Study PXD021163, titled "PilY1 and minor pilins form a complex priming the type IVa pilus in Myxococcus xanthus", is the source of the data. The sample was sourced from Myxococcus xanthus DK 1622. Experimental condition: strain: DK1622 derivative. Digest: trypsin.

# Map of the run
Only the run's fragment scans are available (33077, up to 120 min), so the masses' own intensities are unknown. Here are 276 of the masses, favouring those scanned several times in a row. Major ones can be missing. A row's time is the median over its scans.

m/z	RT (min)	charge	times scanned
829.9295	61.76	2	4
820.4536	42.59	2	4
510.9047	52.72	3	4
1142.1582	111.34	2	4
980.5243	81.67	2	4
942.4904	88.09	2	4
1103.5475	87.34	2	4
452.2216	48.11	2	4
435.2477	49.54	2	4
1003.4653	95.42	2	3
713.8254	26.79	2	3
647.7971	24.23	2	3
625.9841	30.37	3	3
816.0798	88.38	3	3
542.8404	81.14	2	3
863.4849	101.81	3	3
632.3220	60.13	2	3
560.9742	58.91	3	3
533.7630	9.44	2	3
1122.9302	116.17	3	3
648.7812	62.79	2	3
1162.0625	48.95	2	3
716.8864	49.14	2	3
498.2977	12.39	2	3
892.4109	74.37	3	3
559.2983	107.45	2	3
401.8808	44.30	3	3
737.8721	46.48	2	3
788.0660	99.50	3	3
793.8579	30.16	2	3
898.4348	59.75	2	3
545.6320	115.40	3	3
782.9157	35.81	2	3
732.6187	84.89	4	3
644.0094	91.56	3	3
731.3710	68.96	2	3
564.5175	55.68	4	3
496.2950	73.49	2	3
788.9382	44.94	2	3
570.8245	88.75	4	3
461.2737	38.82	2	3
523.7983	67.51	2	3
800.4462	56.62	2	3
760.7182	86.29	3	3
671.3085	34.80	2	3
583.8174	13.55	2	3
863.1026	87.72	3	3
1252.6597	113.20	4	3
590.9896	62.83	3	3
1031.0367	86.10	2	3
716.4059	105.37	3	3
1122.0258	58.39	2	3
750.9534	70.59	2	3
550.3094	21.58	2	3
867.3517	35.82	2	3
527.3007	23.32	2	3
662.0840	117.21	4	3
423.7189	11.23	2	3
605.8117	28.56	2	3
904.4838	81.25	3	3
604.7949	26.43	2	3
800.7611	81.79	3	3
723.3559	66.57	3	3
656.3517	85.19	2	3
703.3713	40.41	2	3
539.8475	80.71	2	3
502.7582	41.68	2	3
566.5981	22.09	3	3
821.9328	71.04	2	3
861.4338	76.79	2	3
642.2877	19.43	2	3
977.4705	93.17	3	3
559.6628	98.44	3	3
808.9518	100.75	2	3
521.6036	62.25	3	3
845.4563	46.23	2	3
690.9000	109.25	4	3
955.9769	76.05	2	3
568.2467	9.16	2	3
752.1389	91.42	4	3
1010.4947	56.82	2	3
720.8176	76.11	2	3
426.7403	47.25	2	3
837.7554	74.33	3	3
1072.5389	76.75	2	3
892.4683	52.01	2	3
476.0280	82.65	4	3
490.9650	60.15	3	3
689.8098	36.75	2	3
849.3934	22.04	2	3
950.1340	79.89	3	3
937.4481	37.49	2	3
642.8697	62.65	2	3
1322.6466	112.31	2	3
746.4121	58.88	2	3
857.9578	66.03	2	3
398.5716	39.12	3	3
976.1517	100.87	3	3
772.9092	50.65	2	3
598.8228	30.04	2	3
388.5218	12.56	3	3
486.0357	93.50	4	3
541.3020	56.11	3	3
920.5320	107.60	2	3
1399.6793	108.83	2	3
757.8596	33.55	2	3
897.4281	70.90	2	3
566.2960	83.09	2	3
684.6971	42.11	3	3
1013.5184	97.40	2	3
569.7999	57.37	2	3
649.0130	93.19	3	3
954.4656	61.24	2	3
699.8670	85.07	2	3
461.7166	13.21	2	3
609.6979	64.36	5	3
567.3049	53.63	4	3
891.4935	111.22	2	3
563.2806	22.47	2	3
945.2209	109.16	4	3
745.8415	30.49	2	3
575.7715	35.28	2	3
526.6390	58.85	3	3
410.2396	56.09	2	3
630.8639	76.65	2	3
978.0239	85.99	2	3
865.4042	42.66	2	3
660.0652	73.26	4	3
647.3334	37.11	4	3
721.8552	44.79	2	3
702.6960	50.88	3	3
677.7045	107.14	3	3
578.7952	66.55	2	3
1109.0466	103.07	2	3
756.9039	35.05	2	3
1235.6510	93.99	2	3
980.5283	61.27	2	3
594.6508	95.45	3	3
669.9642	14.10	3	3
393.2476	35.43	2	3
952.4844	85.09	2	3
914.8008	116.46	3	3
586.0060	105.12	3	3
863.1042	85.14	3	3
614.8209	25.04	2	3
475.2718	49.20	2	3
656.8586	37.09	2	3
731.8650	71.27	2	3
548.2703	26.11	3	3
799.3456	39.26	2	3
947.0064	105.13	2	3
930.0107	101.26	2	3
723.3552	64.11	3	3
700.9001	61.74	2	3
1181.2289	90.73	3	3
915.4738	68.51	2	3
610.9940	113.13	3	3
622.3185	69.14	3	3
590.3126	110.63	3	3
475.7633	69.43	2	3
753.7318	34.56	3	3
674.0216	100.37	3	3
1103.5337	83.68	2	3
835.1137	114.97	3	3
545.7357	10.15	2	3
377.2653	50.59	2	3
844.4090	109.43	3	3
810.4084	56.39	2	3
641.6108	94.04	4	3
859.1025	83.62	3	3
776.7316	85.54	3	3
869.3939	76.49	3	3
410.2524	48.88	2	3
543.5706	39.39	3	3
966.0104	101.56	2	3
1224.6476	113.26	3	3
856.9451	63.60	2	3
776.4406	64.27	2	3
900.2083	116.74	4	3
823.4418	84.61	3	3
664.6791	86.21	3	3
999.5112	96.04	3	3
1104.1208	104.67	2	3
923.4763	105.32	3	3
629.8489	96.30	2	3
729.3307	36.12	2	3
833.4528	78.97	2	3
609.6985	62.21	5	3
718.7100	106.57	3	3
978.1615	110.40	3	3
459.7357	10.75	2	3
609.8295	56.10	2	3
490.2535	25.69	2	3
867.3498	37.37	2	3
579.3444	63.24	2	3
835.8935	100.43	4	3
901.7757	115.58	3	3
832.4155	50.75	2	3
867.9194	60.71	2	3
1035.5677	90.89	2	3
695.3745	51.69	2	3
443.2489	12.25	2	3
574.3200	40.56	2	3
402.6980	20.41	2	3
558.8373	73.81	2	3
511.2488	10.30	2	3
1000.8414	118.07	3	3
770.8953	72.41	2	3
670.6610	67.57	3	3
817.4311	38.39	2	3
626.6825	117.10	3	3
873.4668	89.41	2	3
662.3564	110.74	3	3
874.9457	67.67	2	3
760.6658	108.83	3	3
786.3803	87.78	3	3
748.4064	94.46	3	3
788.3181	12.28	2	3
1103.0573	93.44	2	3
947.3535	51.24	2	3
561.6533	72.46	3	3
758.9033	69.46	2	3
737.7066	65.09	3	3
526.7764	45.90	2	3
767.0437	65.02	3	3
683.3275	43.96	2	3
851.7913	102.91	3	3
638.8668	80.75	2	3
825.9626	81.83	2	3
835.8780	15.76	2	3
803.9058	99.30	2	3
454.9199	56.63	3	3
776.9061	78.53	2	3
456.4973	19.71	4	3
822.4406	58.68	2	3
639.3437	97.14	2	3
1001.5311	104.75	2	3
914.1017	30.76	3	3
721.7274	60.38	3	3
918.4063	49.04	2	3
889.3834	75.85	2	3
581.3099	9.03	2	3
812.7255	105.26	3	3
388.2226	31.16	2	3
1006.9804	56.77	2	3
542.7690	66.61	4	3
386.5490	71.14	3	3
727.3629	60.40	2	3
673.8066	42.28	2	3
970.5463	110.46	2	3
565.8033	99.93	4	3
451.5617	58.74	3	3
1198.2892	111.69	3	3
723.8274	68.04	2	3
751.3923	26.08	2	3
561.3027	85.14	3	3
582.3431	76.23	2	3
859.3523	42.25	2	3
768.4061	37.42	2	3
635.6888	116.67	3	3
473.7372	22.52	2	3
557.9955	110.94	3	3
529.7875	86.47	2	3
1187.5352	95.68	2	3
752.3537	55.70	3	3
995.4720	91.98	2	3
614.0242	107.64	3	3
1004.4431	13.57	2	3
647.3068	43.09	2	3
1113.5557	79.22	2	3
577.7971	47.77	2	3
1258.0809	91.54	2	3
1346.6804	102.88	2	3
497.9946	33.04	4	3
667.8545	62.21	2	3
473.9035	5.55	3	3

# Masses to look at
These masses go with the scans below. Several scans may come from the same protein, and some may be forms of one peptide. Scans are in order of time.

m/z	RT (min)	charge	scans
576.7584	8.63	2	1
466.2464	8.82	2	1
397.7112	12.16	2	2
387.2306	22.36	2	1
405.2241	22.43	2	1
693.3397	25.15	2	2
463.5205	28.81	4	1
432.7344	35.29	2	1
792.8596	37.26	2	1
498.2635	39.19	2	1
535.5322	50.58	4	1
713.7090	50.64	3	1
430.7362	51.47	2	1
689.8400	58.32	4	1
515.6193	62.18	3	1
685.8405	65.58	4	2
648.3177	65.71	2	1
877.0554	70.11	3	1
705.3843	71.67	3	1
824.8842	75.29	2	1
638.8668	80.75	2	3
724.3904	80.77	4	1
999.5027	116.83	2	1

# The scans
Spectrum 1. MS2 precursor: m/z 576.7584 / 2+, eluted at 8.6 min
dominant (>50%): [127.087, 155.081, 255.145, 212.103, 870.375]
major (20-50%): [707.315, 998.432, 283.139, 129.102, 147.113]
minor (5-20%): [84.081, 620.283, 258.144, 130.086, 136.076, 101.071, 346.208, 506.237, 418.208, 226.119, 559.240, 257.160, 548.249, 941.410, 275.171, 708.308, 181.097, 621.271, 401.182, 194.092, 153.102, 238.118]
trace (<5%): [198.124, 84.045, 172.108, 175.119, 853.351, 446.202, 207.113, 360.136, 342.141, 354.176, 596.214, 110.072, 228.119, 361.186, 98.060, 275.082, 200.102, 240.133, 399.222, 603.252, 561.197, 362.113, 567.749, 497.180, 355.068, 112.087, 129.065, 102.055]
Rank 1: GPGAYSNC[+57.0215]AQK
Est. probability: 99%
Competing matches: none
Ion assignments: Imm-Q-17 84.045; Imm-K-17 84.081; Imm-Q 101.071; a2 127.087; internal GA 129.065; y1-18 129.102; y1-17 130.086; Imm-Y 136.076; y1 147.113; b2 155.081; internal AQ-28 172.108; b3-18 194.092; internal AQ 200.102; b3 212.103; internal PGA 226.119; a4 255.145; y2-18 257.160; y2-17 258.144; internal NC[+57.0215] 275.082; y2 275.171; b4 283.139; y3 346.208; internal SNC[+57.0215] 362.113; a5 418.208; b5 446.202; y4 506.237; y10(2+) 548.249; precursor-18(2+) 567.749; y5-17 603.252; y5 620.283; y6 707.315; y7-17 853.351; y7 870.375; y8 941.410; y9 998.432

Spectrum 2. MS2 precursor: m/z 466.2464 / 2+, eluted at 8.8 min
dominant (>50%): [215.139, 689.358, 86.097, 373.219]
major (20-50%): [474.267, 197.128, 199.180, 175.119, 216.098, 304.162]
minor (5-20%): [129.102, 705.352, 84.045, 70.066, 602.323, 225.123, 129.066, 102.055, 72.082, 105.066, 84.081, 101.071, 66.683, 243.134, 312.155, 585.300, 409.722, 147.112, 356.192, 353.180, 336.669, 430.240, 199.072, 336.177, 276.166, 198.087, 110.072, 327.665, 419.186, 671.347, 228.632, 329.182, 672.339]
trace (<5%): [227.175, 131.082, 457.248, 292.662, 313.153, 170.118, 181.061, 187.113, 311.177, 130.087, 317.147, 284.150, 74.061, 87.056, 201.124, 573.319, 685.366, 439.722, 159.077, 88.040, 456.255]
Rank 1: EISQTPTR
Est. probability: 99%
Competing matches: none
Ion assignments: Imm-P 70.066; Imm-T 74.061; Imm-E-18 84.045; Imm-L/I 86.097; Imm-Q 101.071; a1 102.055; y1 175.119; internal SQ-18 198.087; internal IS 201.124; a2 215.139; internal SQ 216.098; b2-18 225.123; y4-18(2+) 228.632; b2 243.134; y2 276.166; y5-18(2+) 292.662; b3-18 312.155; internal SQT 317.147; internal ISQ 329.182; y6-18(2+) 336.177; y6-17(2+) 336.669; y3-17 356.192; y3 373.219; y4-18 456.255; y4 474.267; y5-17 585.300; y5 602.323; y6-18 671.347; y6 689.358

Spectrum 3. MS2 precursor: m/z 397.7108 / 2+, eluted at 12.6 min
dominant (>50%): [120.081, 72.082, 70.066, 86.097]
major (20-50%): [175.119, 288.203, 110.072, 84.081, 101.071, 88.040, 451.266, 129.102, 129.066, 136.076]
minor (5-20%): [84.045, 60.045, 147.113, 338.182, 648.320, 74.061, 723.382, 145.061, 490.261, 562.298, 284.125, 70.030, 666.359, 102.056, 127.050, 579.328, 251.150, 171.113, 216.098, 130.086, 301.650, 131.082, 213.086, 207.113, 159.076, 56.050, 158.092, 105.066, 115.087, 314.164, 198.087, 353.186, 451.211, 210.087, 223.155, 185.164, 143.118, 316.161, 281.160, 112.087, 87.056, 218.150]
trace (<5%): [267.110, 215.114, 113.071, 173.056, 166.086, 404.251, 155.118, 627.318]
Rank 1: AGSQLYR
Est. probability: 99%
Competing matches: none
Ion assignments: Imm-S 60.045; Imm-Q-17 84.045; Imm-L/I 86.097; a2 101.071; Imm-R-17 112.087; b2 129.066; Imm-Y 136.076; y1-17 158.092; y1 175.119; b3-18 198.087; b3 216.098; y2 338.182; y6-18(2+) 353.186; y3 451.266; y4-17 562.298; y4 579.328; y5 666.359; y6 723.382

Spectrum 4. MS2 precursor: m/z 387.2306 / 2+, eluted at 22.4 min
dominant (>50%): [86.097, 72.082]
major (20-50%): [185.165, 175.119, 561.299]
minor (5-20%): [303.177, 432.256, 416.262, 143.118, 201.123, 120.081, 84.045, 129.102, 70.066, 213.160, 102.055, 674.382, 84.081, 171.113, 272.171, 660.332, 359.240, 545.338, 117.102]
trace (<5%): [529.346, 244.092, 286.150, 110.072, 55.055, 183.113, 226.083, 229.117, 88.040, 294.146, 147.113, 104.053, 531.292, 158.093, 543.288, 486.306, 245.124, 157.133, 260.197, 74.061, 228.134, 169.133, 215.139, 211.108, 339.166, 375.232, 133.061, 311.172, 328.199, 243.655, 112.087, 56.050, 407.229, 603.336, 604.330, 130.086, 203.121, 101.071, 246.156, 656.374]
Rank 1: VLEGISR
Est. probability: 98%
Competing matches: none
Ion assignments: Imm-V 72.082; Imm-E-18 84.045; Imm-L/I 86.097; Imm-E 102.055; Imm-R-17 112.087; internal GI-28 143.118; y1-17 158.093; internal GI 171.113; y1 175.119; internal IS-18 183.113; a2 185.165; internal IS 201.123; b2 213.160; y2-17 245.124; y3 375.232; y4 432.256; y5-18 543.288; y5 561.299; y6-18 656.374; y6 674.382

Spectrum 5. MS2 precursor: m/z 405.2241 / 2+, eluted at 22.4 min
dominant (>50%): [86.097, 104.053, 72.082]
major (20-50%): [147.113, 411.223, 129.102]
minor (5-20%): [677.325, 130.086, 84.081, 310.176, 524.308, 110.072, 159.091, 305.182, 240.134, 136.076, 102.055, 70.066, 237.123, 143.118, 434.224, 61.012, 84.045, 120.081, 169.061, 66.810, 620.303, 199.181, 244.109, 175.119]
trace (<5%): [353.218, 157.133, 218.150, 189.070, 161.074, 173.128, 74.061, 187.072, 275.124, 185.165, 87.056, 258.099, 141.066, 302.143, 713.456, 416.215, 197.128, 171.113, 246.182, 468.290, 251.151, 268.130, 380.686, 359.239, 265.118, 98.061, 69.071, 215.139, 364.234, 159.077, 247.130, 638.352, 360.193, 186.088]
Rank 1: EGVITYK
Est. probability: 99%
Competing matches: none
Ion assignments: Imm-V 72.082; Imm-T 74.061; Imm-E-18 84.045; Imm-K-17 84.081; Imm-L/I 86.097; a1 102.055; y1-18 129.102; y1-17 130.086; Imm-Y 136.076; y1 147.113; a2 159.077; b2-18 169.061; b2 187.072; internal IT-18 197.128; internal IT 215.139; internal TY-28 237.123; internal TY 265.118; b3-18 268.130; y2 310.176; y3 411.223; y4 524.308
Probably mixed in: MGWESAK/2 at m/z 404.69, with b2 189.070; y2 218.150; y3 305.182; y4 434.224; y5 620.303; y6 677.325

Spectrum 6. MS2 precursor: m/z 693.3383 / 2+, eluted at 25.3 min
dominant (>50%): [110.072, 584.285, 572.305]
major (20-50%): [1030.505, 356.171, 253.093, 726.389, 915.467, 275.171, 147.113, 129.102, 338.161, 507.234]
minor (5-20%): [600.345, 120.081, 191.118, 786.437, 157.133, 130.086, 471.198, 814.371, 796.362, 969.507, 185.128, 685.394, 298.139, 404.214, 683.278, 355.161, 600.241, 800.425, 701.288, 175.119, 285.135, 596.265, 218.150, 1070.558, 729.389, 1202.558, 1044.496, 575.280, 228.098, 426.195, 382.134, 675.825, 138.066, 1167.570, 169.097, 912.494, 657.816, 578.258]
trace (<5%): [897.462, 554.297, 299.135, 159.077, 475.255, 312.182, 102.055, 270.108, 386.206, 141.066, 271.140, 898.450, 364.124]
Rank 1: AFHDETLPAEGAK
Est. probability: 99%
Competing matches: none
Ion assignments: Imm-E 102.055; Imm-H 110.072; Imm-F 120.081; y1-18 129.102; y1-17 130.086; y1 147.113; internal PA 169.097; a2 191.118; y2 218.150; internal HD 253.093; y3 275.171; internal FH 285.135; internal PAE 298.139; b3-18 338.161; internal PAEG 355.161; b3 356.171; internal HDE-18 364.124; internal HDE 382.134; y4-18 386.206; y4 404.214; internal PAEGA 426.195; b4 471.198; y5 475.255; y6-18 554.297; y6 572.305; y11-18(2+) 575.280; y11(2+) 584.285; b5 600.241; y12(2+) 657.816; b6-18 683.278; y7 685.394; b6 701.288; y8 786.437; b7-18 796.362; b7 814.371; y9-18 897.462; y9-17 898.450; y10 1030.505; y11 1167.570

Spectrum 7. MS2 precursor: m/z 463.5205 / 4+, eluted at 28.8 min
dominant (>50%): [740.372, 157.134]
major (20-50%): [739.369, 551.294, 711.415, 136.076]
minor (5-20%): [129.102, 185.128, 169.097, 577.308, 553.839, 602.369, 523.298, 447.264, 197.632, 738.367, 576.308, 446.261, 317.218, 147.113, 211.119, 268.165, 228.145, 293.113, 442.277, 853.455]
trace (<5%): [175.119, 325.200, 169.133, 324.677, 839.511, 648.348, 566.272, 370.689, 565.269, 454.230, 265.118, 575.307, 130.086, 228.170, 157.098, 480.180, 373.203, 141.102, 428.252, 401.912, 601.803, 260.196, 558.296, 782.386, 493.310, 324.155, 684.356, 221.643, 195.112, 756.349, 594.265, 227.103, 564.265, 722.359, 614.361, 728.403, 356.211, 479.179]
Rank 1: ARPPEPPPAVKPATPVAR
Est. probability: 90%
Competing matches: none
Ion assignments: y1 175.119; b2-17 211.119; y4(2+) 221.643; b2 228.145; internal PAV 268.165; internal PPE 324.155; b6(2+) 324.677; b3 325.200; y7(2+) 356.211; b7(2+) 373.203; y12(3+) 401.912; y4 442.277; internal PPAVK 493.310; a5 523.298; b5 551.294; y11(2+) 553.839; y12(2+) 602.369; y6 614.361; b6 648.348; y7 711.415; y8 839.511

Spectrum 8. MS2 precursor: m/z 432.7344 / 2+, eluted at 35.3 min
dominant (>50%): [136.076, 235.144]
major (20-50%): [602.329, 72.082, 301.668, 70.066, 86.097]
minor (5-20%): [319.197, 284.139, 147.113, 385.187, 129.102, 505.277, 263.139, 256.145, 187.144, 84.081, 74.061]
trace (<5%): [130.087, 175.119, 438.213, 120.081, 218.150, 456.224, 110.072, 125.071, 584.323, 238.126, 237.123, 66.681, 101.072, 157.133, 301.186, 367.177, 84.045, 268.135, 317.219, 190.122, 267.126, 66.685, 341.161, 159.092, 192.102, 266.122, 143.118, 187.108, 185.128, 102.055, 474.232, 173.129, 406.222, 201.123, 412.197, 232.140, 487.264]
Rank 1: YVPWTAK
Est. probability: 99%
Competing matches: none
Ion assignments: Imm-P 70.066; Imm-V 72.082; Imm-T 74.061; Imm-K-17 84.081; y1-18 129.102; y1-17 130.087; Imm-Y 136.076; y1 147.113; Imm-W 159.092; y2-17 201.123; y2 218.150; a2 235.144; internal PW-28 256.145; b2 263.139; internal PW 284.139; y3-18 301.186; y5(2+) 301.668; y3 319.197; internal PWT-18 367.177; internal PWT 385.187; internal PWTA 456.224; y4-18 487.264; y4 505.277; y5-18 584.323; y5 602.329

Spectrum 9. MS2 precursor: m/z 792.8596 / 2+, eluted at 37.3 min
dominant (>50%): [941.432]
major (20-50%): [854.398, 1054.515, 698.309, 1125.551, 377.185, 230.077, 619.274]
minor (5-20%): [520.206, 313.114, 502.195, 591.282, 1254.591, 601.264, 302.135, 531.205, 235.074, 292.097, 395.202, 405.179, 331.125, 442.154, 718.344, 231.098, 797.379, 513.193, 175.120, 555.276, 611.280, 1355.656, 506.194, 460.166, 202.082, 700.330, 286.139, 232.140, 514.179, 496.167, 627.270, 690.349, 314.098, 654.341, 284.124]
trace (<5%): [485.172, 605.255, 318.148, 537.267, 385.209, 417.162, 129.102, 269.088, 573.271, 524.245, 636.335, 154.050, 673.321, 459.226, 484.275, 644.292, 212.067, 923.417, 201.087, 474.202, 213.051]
Rank 1: NDTEALSGVSSEYGR
Est. probability: 99%
Competing matches: none
Ion assignments: y1 175.120; internal EA 201.087; a2 202.082; b2-18 212.067; b2-17 213.051; b2 230.077; internal TE 231.098; y2 232.140; internal TEA-18 284.124; internal TEA 302.135; b3-18 313.114; b3-17 314.098; b3 331.125; y3 395.202; internal DTEA 417.162; b4-18 442.154; b4 460.166; b5-18 513.193; b5-17 514.179; y4 524.245; b5 531.205; y5 611.280; b6-17 627.270; b6 644.292; y6 698.309; y7 797.379; y8 854.398; y9-18 923.417; y9 941.432; y10 1054.515; y11 1125.551; y12 1254.591; y13 1355.656

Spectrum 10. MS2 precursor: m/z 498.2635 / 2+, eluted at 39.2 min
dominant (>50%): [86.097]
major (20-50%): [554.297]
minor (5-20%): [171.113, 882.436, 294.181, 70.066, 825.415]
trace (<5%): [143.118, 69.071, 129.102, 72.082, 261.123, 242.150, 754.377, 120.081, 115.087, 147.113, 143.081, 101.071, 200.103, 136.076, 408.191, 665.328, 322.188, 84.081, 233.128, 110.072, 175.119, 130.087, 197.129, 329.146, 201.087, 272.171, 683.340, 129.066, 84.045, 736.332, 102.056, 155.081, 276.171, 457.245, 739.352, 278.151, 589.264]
Rank 1: IGAAEPYFK
Est. probability: 99%
Competing matches: none
Ion assignments: Imm-P 70.066; Imm-E-18 84.045; Imm-K-17 84.081; Imm-L/I 86.097; internal GA-28 101.071; Imm-E 102.056; internal AA-28 115.087; Imm-F 120.081; internal GA 129.066; y1-18 129.102; y1-17 130.087; Imm-Y 136.076; internal AA 143.081; a2 143.118; y1 147.113; b2 171.113; internal GAA 200.103; internal AE 201.087; internal PY-28 233.128; b3 242.150; internal PY 261.123; y2-18 276.171; y2 294.181; internal GAAE 329.146; internal PYF 408.191; y3 457.245; y4 554.297; y5-18 665.328; y5 683.340; y6 754.377; y7 825.415; y8 882.436

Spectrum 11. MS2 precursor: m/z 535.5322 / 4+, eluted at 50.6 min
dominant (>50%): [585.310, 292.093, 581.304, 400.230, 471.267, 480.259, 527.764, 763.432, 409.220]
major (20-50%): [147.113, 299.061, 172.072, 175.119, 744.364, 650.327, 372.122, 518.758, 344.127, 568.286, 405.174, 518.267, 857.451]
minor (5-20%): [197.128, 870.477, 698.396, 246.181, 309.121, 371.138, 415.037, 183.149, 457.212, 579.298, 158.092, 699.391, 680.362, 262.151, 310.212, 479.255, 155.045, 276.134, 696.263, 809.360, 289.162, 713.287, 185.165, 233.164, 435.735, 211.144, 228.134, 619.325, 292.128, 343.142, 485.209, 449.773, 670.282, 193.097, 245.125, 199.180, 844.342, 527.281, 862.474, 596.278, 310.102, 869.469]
Rank 1: GNIGDRIHKYQLYTAFSR
Est. probability: 99%
Competing matches: none
Ion assignments: b2-17 155.045; y1-17 158.092; b2 172.072; y1 175.119; y2-17 245.125; y2 262.151; y3 409.220; y4 480.259; y5 581.304; b6-17 596.278; y6 744.364; y7 857.451

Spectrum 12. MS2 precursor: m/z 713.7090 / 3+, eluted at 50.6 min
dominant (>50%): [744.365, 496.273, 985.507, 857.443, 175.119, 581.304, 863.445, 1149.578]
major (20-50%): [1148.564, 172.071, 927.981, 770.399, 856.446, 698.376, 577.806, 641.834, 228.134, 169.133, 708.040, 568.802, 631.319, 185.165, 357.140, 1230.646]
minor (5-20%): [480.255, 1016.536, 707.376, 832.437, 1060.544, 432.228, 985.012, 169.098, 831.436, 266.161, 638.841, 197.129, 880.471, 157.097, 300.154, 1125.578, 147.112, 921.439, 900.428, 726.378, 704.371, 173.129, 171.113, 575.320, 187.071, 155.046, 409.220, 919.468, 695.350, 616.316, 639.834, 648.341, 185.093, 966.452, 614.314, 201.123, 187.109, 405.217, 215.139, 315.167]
Same neutral mass as scan 11, in a different charge state and at about the same time. Recurring here: that scan's b2, y1, y3, y4, y5, y6 and y7.
Rank 1: GNIGDRIHKYQLYTAFSR
Est. probability: 99%
Competing matches: none
Ion assignments: b2-17 155.046; internal IG 171.113; b2 172.071; y1 175.119; internal NI 228.134; internal HK 266.161; y3 409.220; b8(2+) 432.228; y4 480.255; b9(2+) 496.273; b10-18(2+) 568.802; b10(2+) 577.806; y5 581.304; y10(2+) 638.841; b11(2+) 641.834; b12(2+) 698.376; y6 744.365; y7 857.443; b8 863.445; y15-17(2+) 919.468; y15(2+) 927.981; y8 985.507; y9 1148.564

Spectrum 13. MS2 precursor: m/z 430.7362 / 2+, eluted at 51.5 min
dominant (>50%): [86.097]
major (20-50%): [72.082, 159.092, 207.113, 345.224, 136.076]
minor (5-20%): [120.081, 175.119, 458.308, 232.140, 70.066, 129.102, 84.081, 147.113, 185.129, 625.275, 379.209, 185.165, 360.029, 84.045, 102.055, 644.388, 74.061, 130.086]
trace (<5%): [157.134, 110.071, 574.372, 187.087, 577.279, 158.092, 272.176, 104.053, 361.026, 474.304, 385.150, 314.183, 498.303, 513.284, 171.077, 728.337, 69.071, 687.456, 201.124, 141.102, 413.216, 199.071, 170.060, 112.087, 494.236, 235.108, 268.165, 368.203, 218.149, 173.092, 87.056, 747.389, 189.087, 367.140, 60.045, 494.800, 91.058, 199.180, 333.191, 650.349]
Rank 1: ESWILGR
Est. probability: 99%
Competing matches: none
Ion assignments: Imm-S 60.045; Imm-E-18 84.045; Imm-L/I 86.097; a1 102.055; Imm-R-17 112.087; y1-17 158.092; Imm-W 159.092; y1 175.119; a2 189.087; b2-18 199.071; y2 232.140; y5-17(2+) 314.183; y3 345.224; b3-18 385.150; y4 458.308; y5 644.388

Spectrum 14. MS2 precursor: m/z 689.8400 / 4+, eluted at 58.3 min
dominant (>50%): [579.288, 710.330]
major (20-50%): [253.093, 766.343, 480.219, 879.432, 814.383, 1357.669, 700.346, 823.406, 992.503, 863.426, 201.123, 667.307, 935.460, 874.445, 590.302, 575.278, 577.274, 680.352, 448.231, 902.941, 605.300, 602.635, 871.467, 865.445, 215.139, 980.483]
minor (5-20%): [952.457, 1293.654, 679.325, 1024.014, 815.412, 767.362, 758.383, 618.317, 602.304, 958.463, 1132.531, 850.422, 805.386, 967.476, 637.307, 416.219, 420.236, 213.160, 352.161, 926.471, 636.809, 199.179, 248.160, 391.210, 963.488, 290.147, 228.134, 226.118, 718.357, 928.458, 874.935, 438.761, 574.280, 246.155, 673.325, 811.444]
Rank 1: HDVQVMIEGPGHVPMHLIQENM[+15.9949]TK
Est. probability: 99%
Competing matches: none
Ion assignments: internal VQ 228.134; y2 248.160; b2 253.093; b5(2+) 290.147; b3 352.161; internal PGHV 391.210; b4 480.219; y5-64 574.280; b5 579.288; y16(3+) 602.304; y16(3+) 13C 602.635; y11(2+) 679.325; b13(2+) 700.346; b6 710.330; y6 766.343; b15-18(2+) 805.386; b15(2+) 814.383; b7 823.406; y15-18(2+) 865.445; y15(2+) 874.445; y7 879.432; y16(2+) 902.941; b8 952.457; y17-18(2+) 958.463; y17(2+) 967.476; y8 992.503; y18(2+) 1024.014; y11-64 1293.654; y11 1357.669

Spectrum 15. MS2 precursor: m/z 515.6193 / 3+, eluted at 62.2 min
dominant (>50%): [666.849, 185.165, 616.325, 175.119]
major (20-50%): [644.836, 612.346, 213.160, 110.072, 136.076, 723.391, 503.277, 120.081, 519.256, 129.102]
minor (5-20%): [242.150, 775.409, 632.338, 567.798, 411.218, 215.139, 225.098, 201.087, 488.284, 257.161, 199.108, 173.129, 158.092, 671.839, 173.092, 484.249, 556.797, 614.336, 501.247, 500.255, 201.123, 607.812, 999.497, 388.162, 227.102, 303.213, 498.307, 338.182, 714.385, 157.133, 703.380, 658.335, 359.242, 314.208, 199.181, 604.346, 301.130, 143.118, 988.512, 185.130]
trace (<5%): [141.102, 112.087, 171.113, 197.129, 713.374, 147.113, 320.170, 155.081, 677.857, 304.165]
Rank 1: VITPEFVRDEIAR
Est. probability: 99%
Competing matches: none
Ion assignments: Imm-R-17 112.087; Imm-F 120.081; internal IA-28 157.133; y1-17 158.092; internal TP-28 171.113; y1 175.119; internal IA 185.130; a2 185.165; internal IT-18 197.129; internal TP 199.108; b2 213.160; internal IT 215.139; internal PE 227.102; b3 314.208; y3 359.242; y10(3+) 411.218; y4 488.284; y8(2+) 503.277; y9(2+) 567.798; y10-17(2+) 607.812; y10(2+) 616.325; y11-17(2+) 658.335; y11(2+) 666.849; y12-18(2+) 714.385; y12(2+) 723.391; y8-17 988.512
Probably mixed in: KFDAGIAEIISHYPPDRK/4 at m/z 515.03, with y1 147.113; y2 303.213; b5 519.256; y5 612.346; b6 632.338; b7 703.380; y6 775.409; y8 999.497

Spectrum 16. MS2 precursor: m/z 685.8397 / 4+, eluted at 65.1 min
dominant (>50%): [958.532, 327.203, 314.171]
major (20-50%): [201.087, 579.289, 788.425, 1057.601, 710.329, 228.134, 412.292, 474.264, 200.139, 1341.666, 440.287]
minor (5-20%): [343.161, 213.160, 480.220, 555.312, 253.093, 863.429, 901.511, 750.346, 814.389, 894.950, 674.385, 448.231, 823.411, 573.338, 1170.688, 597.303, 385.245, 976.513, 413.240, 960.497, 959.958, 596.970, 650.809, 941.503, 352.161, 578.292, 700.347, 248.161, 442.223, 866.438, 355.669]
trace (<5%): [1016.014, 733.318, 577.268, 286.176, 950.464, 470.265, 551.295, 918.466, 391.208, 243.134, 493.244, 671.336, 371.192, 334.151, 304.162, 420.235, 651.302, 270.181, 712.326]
Relative to scan 14, the neutral mass is about 16.00 Da lighter. The peaks in common include scan 14's b3, b4, b5, b6, b7, b13(2+), b15(2+) and y2. Shifted by that mass, divided by the ion's charge: scan 14's y6 to 750.346, y7 to 863.429, y8 to 976.513, y11 to 1341.666, y11(2+) to 671.336.
Rank 1: HDVQVMIEGPGHVPMHLIQENMTK
Est. probability: 99%
Competing matches: none
Ion assignments: y2 248.161; b2 253.093; internal VQV 327.203; b3-18 334.151; internal DVQ 343.161; b3 352.161; b6(2+) 355.669; internal IQE 371.192; internal PGHV 391.208; b4 480.220; y4 493.244; a5 551.295; b5 579.289; y16(3+) 596.970; y16(3+) 13C 597.303; b12(2+) 650.809; y11(2+) 671.336; b13(2+) 700.347; b6 710.329; y6-17 733.318; y6 750.346; b15(2+) 814.389; b7 823.411; y7 863.429; y15(2+) 866.438; y16(2+) 894.950; y17-18(2+) 950.464; y8 976.513; y18(2+) 1016.014; y11 1341.666
Probably mixed in: AELVGLNTVGLER/2 at m/z 685.89, with b2 201.087; y2 304.162; b3 314.171; b4 413.240; y4 474.264; y5 573.338; y6 674.385; y7 788.425; y8 901.511; y9 958.532; y10 1057.601; y11 1170.688

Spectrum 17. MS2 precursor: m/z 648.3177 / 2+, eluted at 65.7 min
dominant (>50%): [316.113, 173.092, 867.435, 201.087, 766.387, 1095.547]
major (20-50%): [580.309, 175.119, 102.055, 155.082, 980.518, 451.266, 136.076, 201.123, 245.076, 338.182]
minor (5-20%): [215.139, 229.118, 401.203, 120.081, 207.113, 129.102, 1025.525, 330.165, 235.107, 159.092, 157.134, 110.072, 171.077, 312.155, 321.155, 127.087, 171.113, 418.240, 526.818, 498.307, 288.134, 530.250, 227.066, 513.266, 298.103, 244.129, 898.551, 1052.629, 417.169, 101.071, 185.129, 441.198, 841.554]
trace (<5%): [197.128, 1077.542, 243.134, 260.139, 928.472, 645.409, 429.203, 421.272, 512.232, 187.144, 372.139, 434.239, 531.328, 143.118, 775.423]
Rank 1: AEDLTWELYR
Est. probability: 99%
Competing matches: none
Ion assignments: Imm-E 102.055; Imm-Y 136.076; Imm-W 159.092; a2 173.092; y1 175.119; internal LT-28 187.144; internal LT-18 197.128; b2 201.087; internal DL-28 201.123; internal LT 215.139; internal ED-18 227.066; internal DL 229.118; internal EL 243.134; internal ED 245.076; internal TW-28 260.139; internal TW 288.134; b3-18 298.103; internal DLT-18 312.155; b3 316.113; y2-17 321.155; internal DLT 330.165; y2 338.182; y3-17 434.239; y3 451.266; b5-18 512.232; b5 530.250; y4 580.309; y5 766.387; y6 867.435; y7 980.518; y8-18 1077.542; y8 1095.547

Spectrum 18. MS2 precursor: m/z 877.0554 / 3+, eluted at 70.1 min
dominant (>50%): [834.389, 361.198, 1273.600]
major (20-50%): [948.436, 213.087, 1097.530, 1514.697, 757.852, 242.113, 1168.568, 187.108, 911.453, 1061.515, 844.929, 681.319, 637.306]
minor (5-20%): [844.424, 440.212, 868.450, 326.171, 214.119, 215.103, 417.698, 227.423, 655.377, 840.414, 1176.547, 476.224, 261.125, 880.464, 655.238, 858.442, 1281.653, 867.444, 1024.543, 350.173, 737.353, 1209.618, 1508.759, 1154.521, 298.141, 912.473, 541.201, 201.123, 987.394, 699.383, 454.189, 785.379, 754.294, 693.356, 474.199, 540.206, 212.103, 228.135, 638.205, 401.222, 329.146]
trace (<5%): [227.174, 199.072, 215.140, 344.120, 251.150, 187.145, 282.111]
Rank 1: DVNNDGGVDTQPGSPDLNPNFDWR
Est. probability: 90%
Competing matches: none
Ion assignments: a2 187.108; internal NP 212.103; internal PD 213.087; internal VN 214.119; b2 215.103; internal LN 228.135; internal PGS 242.113; internal PDL 326.171; b3 329.146; internal NND 344.120; y2 361.198; y6(2+) 417.698; internal PDLN 440.212; internal PNFD 474.199; y3 476.224; b5-18 540.206; y10(2+) 637.306; b7-17 655.238; b8-17 754.294; y13(2+) 757.852; y6 834.389; y7 948.436; b10 987.394; y8 1061.515; y9 1176.547; y10 1273.600; y13 1514.697

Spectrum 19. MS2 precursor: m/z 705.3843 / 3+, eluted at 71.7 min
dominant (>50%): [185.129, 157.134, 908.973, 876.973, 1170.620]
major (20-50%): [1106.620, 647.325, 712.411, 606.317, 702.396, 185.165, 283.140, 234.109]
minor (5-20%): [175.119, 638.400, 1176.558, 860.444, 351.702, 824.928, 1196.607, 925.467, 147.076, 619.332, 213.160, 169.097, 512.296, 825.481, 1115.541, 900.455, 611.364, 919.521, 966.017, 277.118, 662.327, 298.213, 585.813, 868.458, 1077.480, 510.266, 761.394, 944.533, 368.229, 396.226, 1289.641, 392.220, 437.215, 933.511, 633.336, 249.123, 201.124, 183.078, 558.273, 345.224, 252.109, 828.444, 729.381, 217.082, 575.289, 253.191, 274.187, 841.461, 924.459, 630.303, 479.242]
Rank 1: AIIPANINHPELEPM[+15.9949]IIGR
Est. probability: 99%
Competing matches: none
Ion assignments: a2 157.134; internal PA 169.097; y1 175.119; b2 185.129; internal NH 252.109; internal PAN 283.140; b3 298.213; y3 345.224; y6(2+) 351.702; internal IPAN 396.226; internal PANIN 510.266; b11(2+) 585.813; y16(3+) 606.317; y6-64 638.400; internal PANINH 647.325; y6 702.396; y14(2+) 824.928; y15-64(2+) 828.444; y15(2+) 860.444; y16-64(2+) 876.973; y16-17(2+) 900.455; y16(2+) 908.973; b9 944.533; y10-64 1106.620; b11 1170.620

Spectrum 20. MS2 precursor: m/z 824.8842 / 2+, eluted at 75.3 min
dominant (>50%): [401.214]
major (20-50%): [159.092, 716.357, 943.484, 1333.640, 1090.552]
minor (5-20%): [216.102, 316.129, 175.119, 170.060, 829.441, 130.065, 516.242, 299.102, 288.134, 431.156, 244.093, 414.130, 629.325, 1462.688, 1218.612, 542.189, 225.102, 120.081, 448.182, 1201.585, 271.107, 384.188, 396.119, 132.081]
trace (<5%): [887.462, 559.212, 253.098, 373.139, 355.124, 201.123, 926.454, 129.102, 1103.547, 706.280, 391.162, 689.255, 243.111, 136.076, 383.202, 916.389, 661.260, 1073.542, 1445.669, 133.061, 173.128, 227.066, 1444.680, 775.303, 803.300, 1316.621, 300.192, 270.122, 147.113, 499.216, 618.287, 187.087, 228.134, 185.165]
Rank 1: WEDQFNLSLDPER
Est. probability: 99%
Competing matches: none
Ion assignments: Imm-F 120.081; Imm-W 159.092; internal LS-28 173.128; y1 175.119; internal LS 201.123; internal NL 228.134; internal DQ 244.093; a2 288.134; b2 316.129; y3-18 383.202; y3-17 384.188; internal DQF 391.162; y3 401.214; b3 431.156; y4-17 499.216; y4 516.242; b4-17 542.189; b4 559.212; y5 629.325; b5-17 689.255; b5 706.280; y6 716.357; b6-17 803.300; y7 829.441; b7-17 916.389; y8-17 926.454; y8 943.484; y9 1090.552; y10-17 1201.585; y10 1218.612; y11-17 1316.621; y11 1333.640; y12-18 1444.680; y12 1462.688

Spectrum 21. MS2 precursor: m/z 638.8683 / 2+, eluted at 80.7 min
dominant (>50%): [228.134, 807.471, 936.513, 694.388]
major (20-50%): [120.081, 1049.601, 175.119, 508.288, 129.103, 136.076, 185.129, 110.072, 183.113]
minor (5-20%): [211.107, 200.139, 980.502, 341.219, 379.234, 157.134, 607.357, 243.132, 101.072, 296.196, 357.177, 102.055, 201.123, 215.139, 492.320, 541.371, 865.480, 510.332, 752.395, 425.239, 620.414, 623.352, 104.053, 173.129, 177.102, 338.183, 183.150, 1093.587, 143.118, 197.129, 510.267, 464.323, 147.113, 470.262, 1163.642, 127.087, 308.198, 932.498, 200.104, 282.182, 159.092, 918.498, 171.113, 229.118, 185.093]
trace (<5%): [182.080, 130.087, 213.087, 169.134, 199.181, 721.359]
Rank 1: LNLELSVGLYR
Est. probability: 99%
Competing matches: none
Ion assignments: Imm-E 102.055; Imm-Y 136.076; internal GL-28 143.118; internal GL 171.113; internal LS-28 173.129; y1 175.119; internal LS-18 183.113; a2 200.139; internal LS 201.123; b2-17 211.107; internal LE-28 215.139; b2 228.134; internal LE 243.132; y2 338.183; b3 341.219; internal NLE 357.177; b4 470.262; y4 508.288; y5 607.357; y6 694.388; y7 807.471; y8-18 918.498; y8 936.513; y9 1049.601; y10 1163.642

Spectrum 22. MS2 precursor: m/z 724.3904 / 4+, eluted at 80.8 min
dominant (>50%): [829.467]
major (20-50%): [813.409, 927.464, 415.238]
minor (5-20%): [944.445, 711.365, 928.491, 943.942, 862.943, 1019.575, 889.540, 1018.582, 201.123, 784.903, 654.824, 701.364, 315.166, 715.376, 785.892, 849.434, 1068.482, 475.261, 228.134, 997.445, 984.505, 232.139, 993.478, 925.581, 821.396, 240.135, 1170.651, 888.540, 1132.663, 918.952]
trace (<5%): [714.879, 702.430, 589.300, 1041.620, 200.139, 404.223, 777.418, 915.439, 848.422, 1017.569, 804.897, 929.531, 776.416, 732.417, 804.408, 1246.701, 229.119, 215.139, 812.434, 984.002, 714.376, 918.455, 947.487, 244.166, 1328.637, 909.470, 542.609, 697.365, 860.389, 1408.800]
Rank 1: KETGINAPHTAGMLFGVELVPFNRPAK
Est. probability: 90%
Competing matches: none
Ion assignments: y2-18 200.139; y2-17 201.123; internal IN 228.134; internal VE 229.119; b2-18 240.135; y7(2+) 415.238; b16(3+) 542.609; b12(2+) 589.300; b13(2+) 654.824; b14(2+) 711.365; b7 714.376; y6 732.417; b15(2+) 784.903; b16-18(2+) 804.408; b16-17(2+) 804.897; y7-17 812.434; b16(2+) 813.409; y7 829.467; b17(2+) 862.943; b18-18(2+) 918.455; b18-17(2+) 918.952; b18(2+) 927.464; b19(2+) 984.002; b19(2+) 13C 984.505; y9 1041.620; y10 1170.651
Probably mixed in: IAVGGMAEIFLAHQQQEDGR/3 at m/z 724.02, with y2 232.139; y7 860.389; y8 997.445; y9 1068.482; y11 1328.637

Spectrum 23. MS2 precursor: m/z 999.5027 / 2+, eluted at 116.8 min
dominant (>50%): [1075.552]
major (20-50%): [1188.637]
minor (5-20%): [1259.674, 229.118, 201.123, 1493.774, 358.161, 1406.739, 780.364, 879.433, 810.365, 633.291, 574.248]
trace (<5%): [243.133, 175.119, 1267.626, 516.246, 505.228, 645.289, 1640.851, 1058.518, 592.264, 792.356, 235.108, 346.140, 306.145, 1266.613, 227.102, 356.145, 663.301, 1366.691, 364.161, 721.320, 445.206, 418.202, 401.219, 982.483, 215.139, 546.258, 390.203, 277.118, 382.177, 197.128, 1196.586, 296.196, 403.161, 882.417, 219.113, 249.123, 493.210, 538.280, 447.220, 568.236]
Rank 1: DLEFSFALPVVFSQNER
Est. probability: 99%
Competing matches: none
Ion assignments: y1 175.119; internal PV 197.128; a2 201.123; internal LE-28 215.139; internal FA 219.113; b2 229.118; internal FS 235.108; internal LE 243.133; internal EF-28 249.123; internal EF 277.118; internal PVV 296.196; internal SFA 306.145; b3 358.161; internal FSF 382.177; internal LEF 390.203; y3 418.202; b4 505.228; y9(2+) 538.280; y4 546.258; b5-18 574.248; b5 592.264; y5 633.291; b6-18 721.320; y6 780.364; b7-18 792.356; b7 810.365; y7 879.433; y9-17 1058.518; y9 1075.552; y10 1188.637; y11 1259.674; y12 1406.739; y13 1493.774; y14 1640.851

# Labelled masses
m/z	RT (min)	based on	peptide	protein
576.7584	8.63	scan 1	GPGAYSNC[+57.0215]AQK	Porin (Q1D6H7)
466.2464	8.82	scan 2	EISQTPTR	thiC
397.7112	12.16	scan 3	AGSQLYR	thiC
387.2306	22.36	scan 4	VLEGISR	thiC
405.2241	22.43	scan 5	EGVITYK	thiC
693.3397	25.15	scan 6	AFHDETLPAEGAK	thiC
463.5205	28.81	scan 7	ARPPEPPPAVKPATPVAR	-
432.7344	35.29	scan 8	YVPWTAK	thiC
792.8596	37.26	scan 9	NDTEALSGVSSEYGR	thiC
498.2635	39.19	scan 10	IGAAEPYFK	Porin (Q1D6H7)
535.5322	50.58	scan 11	GNIGDRIHKYQLYTAFSR	Porin (Q1D6H7)
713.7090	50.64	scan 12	GNIGDRIHKYQLYTAFSR	Porin (Q1D6H7)
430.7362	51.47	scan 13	ESWILGR	thiC
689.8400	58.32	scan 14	HDVQVMIEGPGHVPMHLIQENM[+15.9949]TK	thiC
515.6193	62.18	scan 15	VITPEFVRDEIAR	thiC
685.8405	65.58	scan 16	HDVQVMIEGPGHVPMHLIQENMTK	thiC
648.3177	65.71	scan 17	AEDLTWELYR	thiC
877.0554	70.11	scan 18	DVNNDGGVDTQPGSPDLNPNFDWR	Porin (Q1D6H7)
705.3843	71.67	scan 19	AIIPANINHPELEPM[+15.9949]IIGR	thiC
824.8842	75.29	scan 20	WEDQFNLSLDPER	thiC
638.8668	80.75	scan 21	LNLELSVGLYR	Porin (Q1D6H7)
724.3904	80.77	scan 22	KETGINAPHTAGMLFGVELVPFNRPAK	Porin (Q1D6H7)
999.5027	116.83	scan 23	DLEFSFALPVVFSQNER	Porin (Q1D6H7)

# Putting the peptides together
- Scans 1, 10, 11, 12, 18, 21, 22 and 23: 7 peptides of Porin (MXAN_3553, Q1D6H7). These scans cover residues 83-110, 211-228, 230-238, 247-257, 278-304 and 382-405 of its 431 residues.
- Scans 2, 3, 4, 5, 6, 8, 9, 13, 14, 15, 16, 17, 19 and 20: 13 peptides of Phosphomethylpyrimidine synthase (thiC, Q1D4L3). These scans cover residues 14-20, 45-52, 94-115, 189-201, 204-222, 299-308, 332-338, 418-441, 504-510, 541-553, 556-568 and 618-624 of its 624 residues.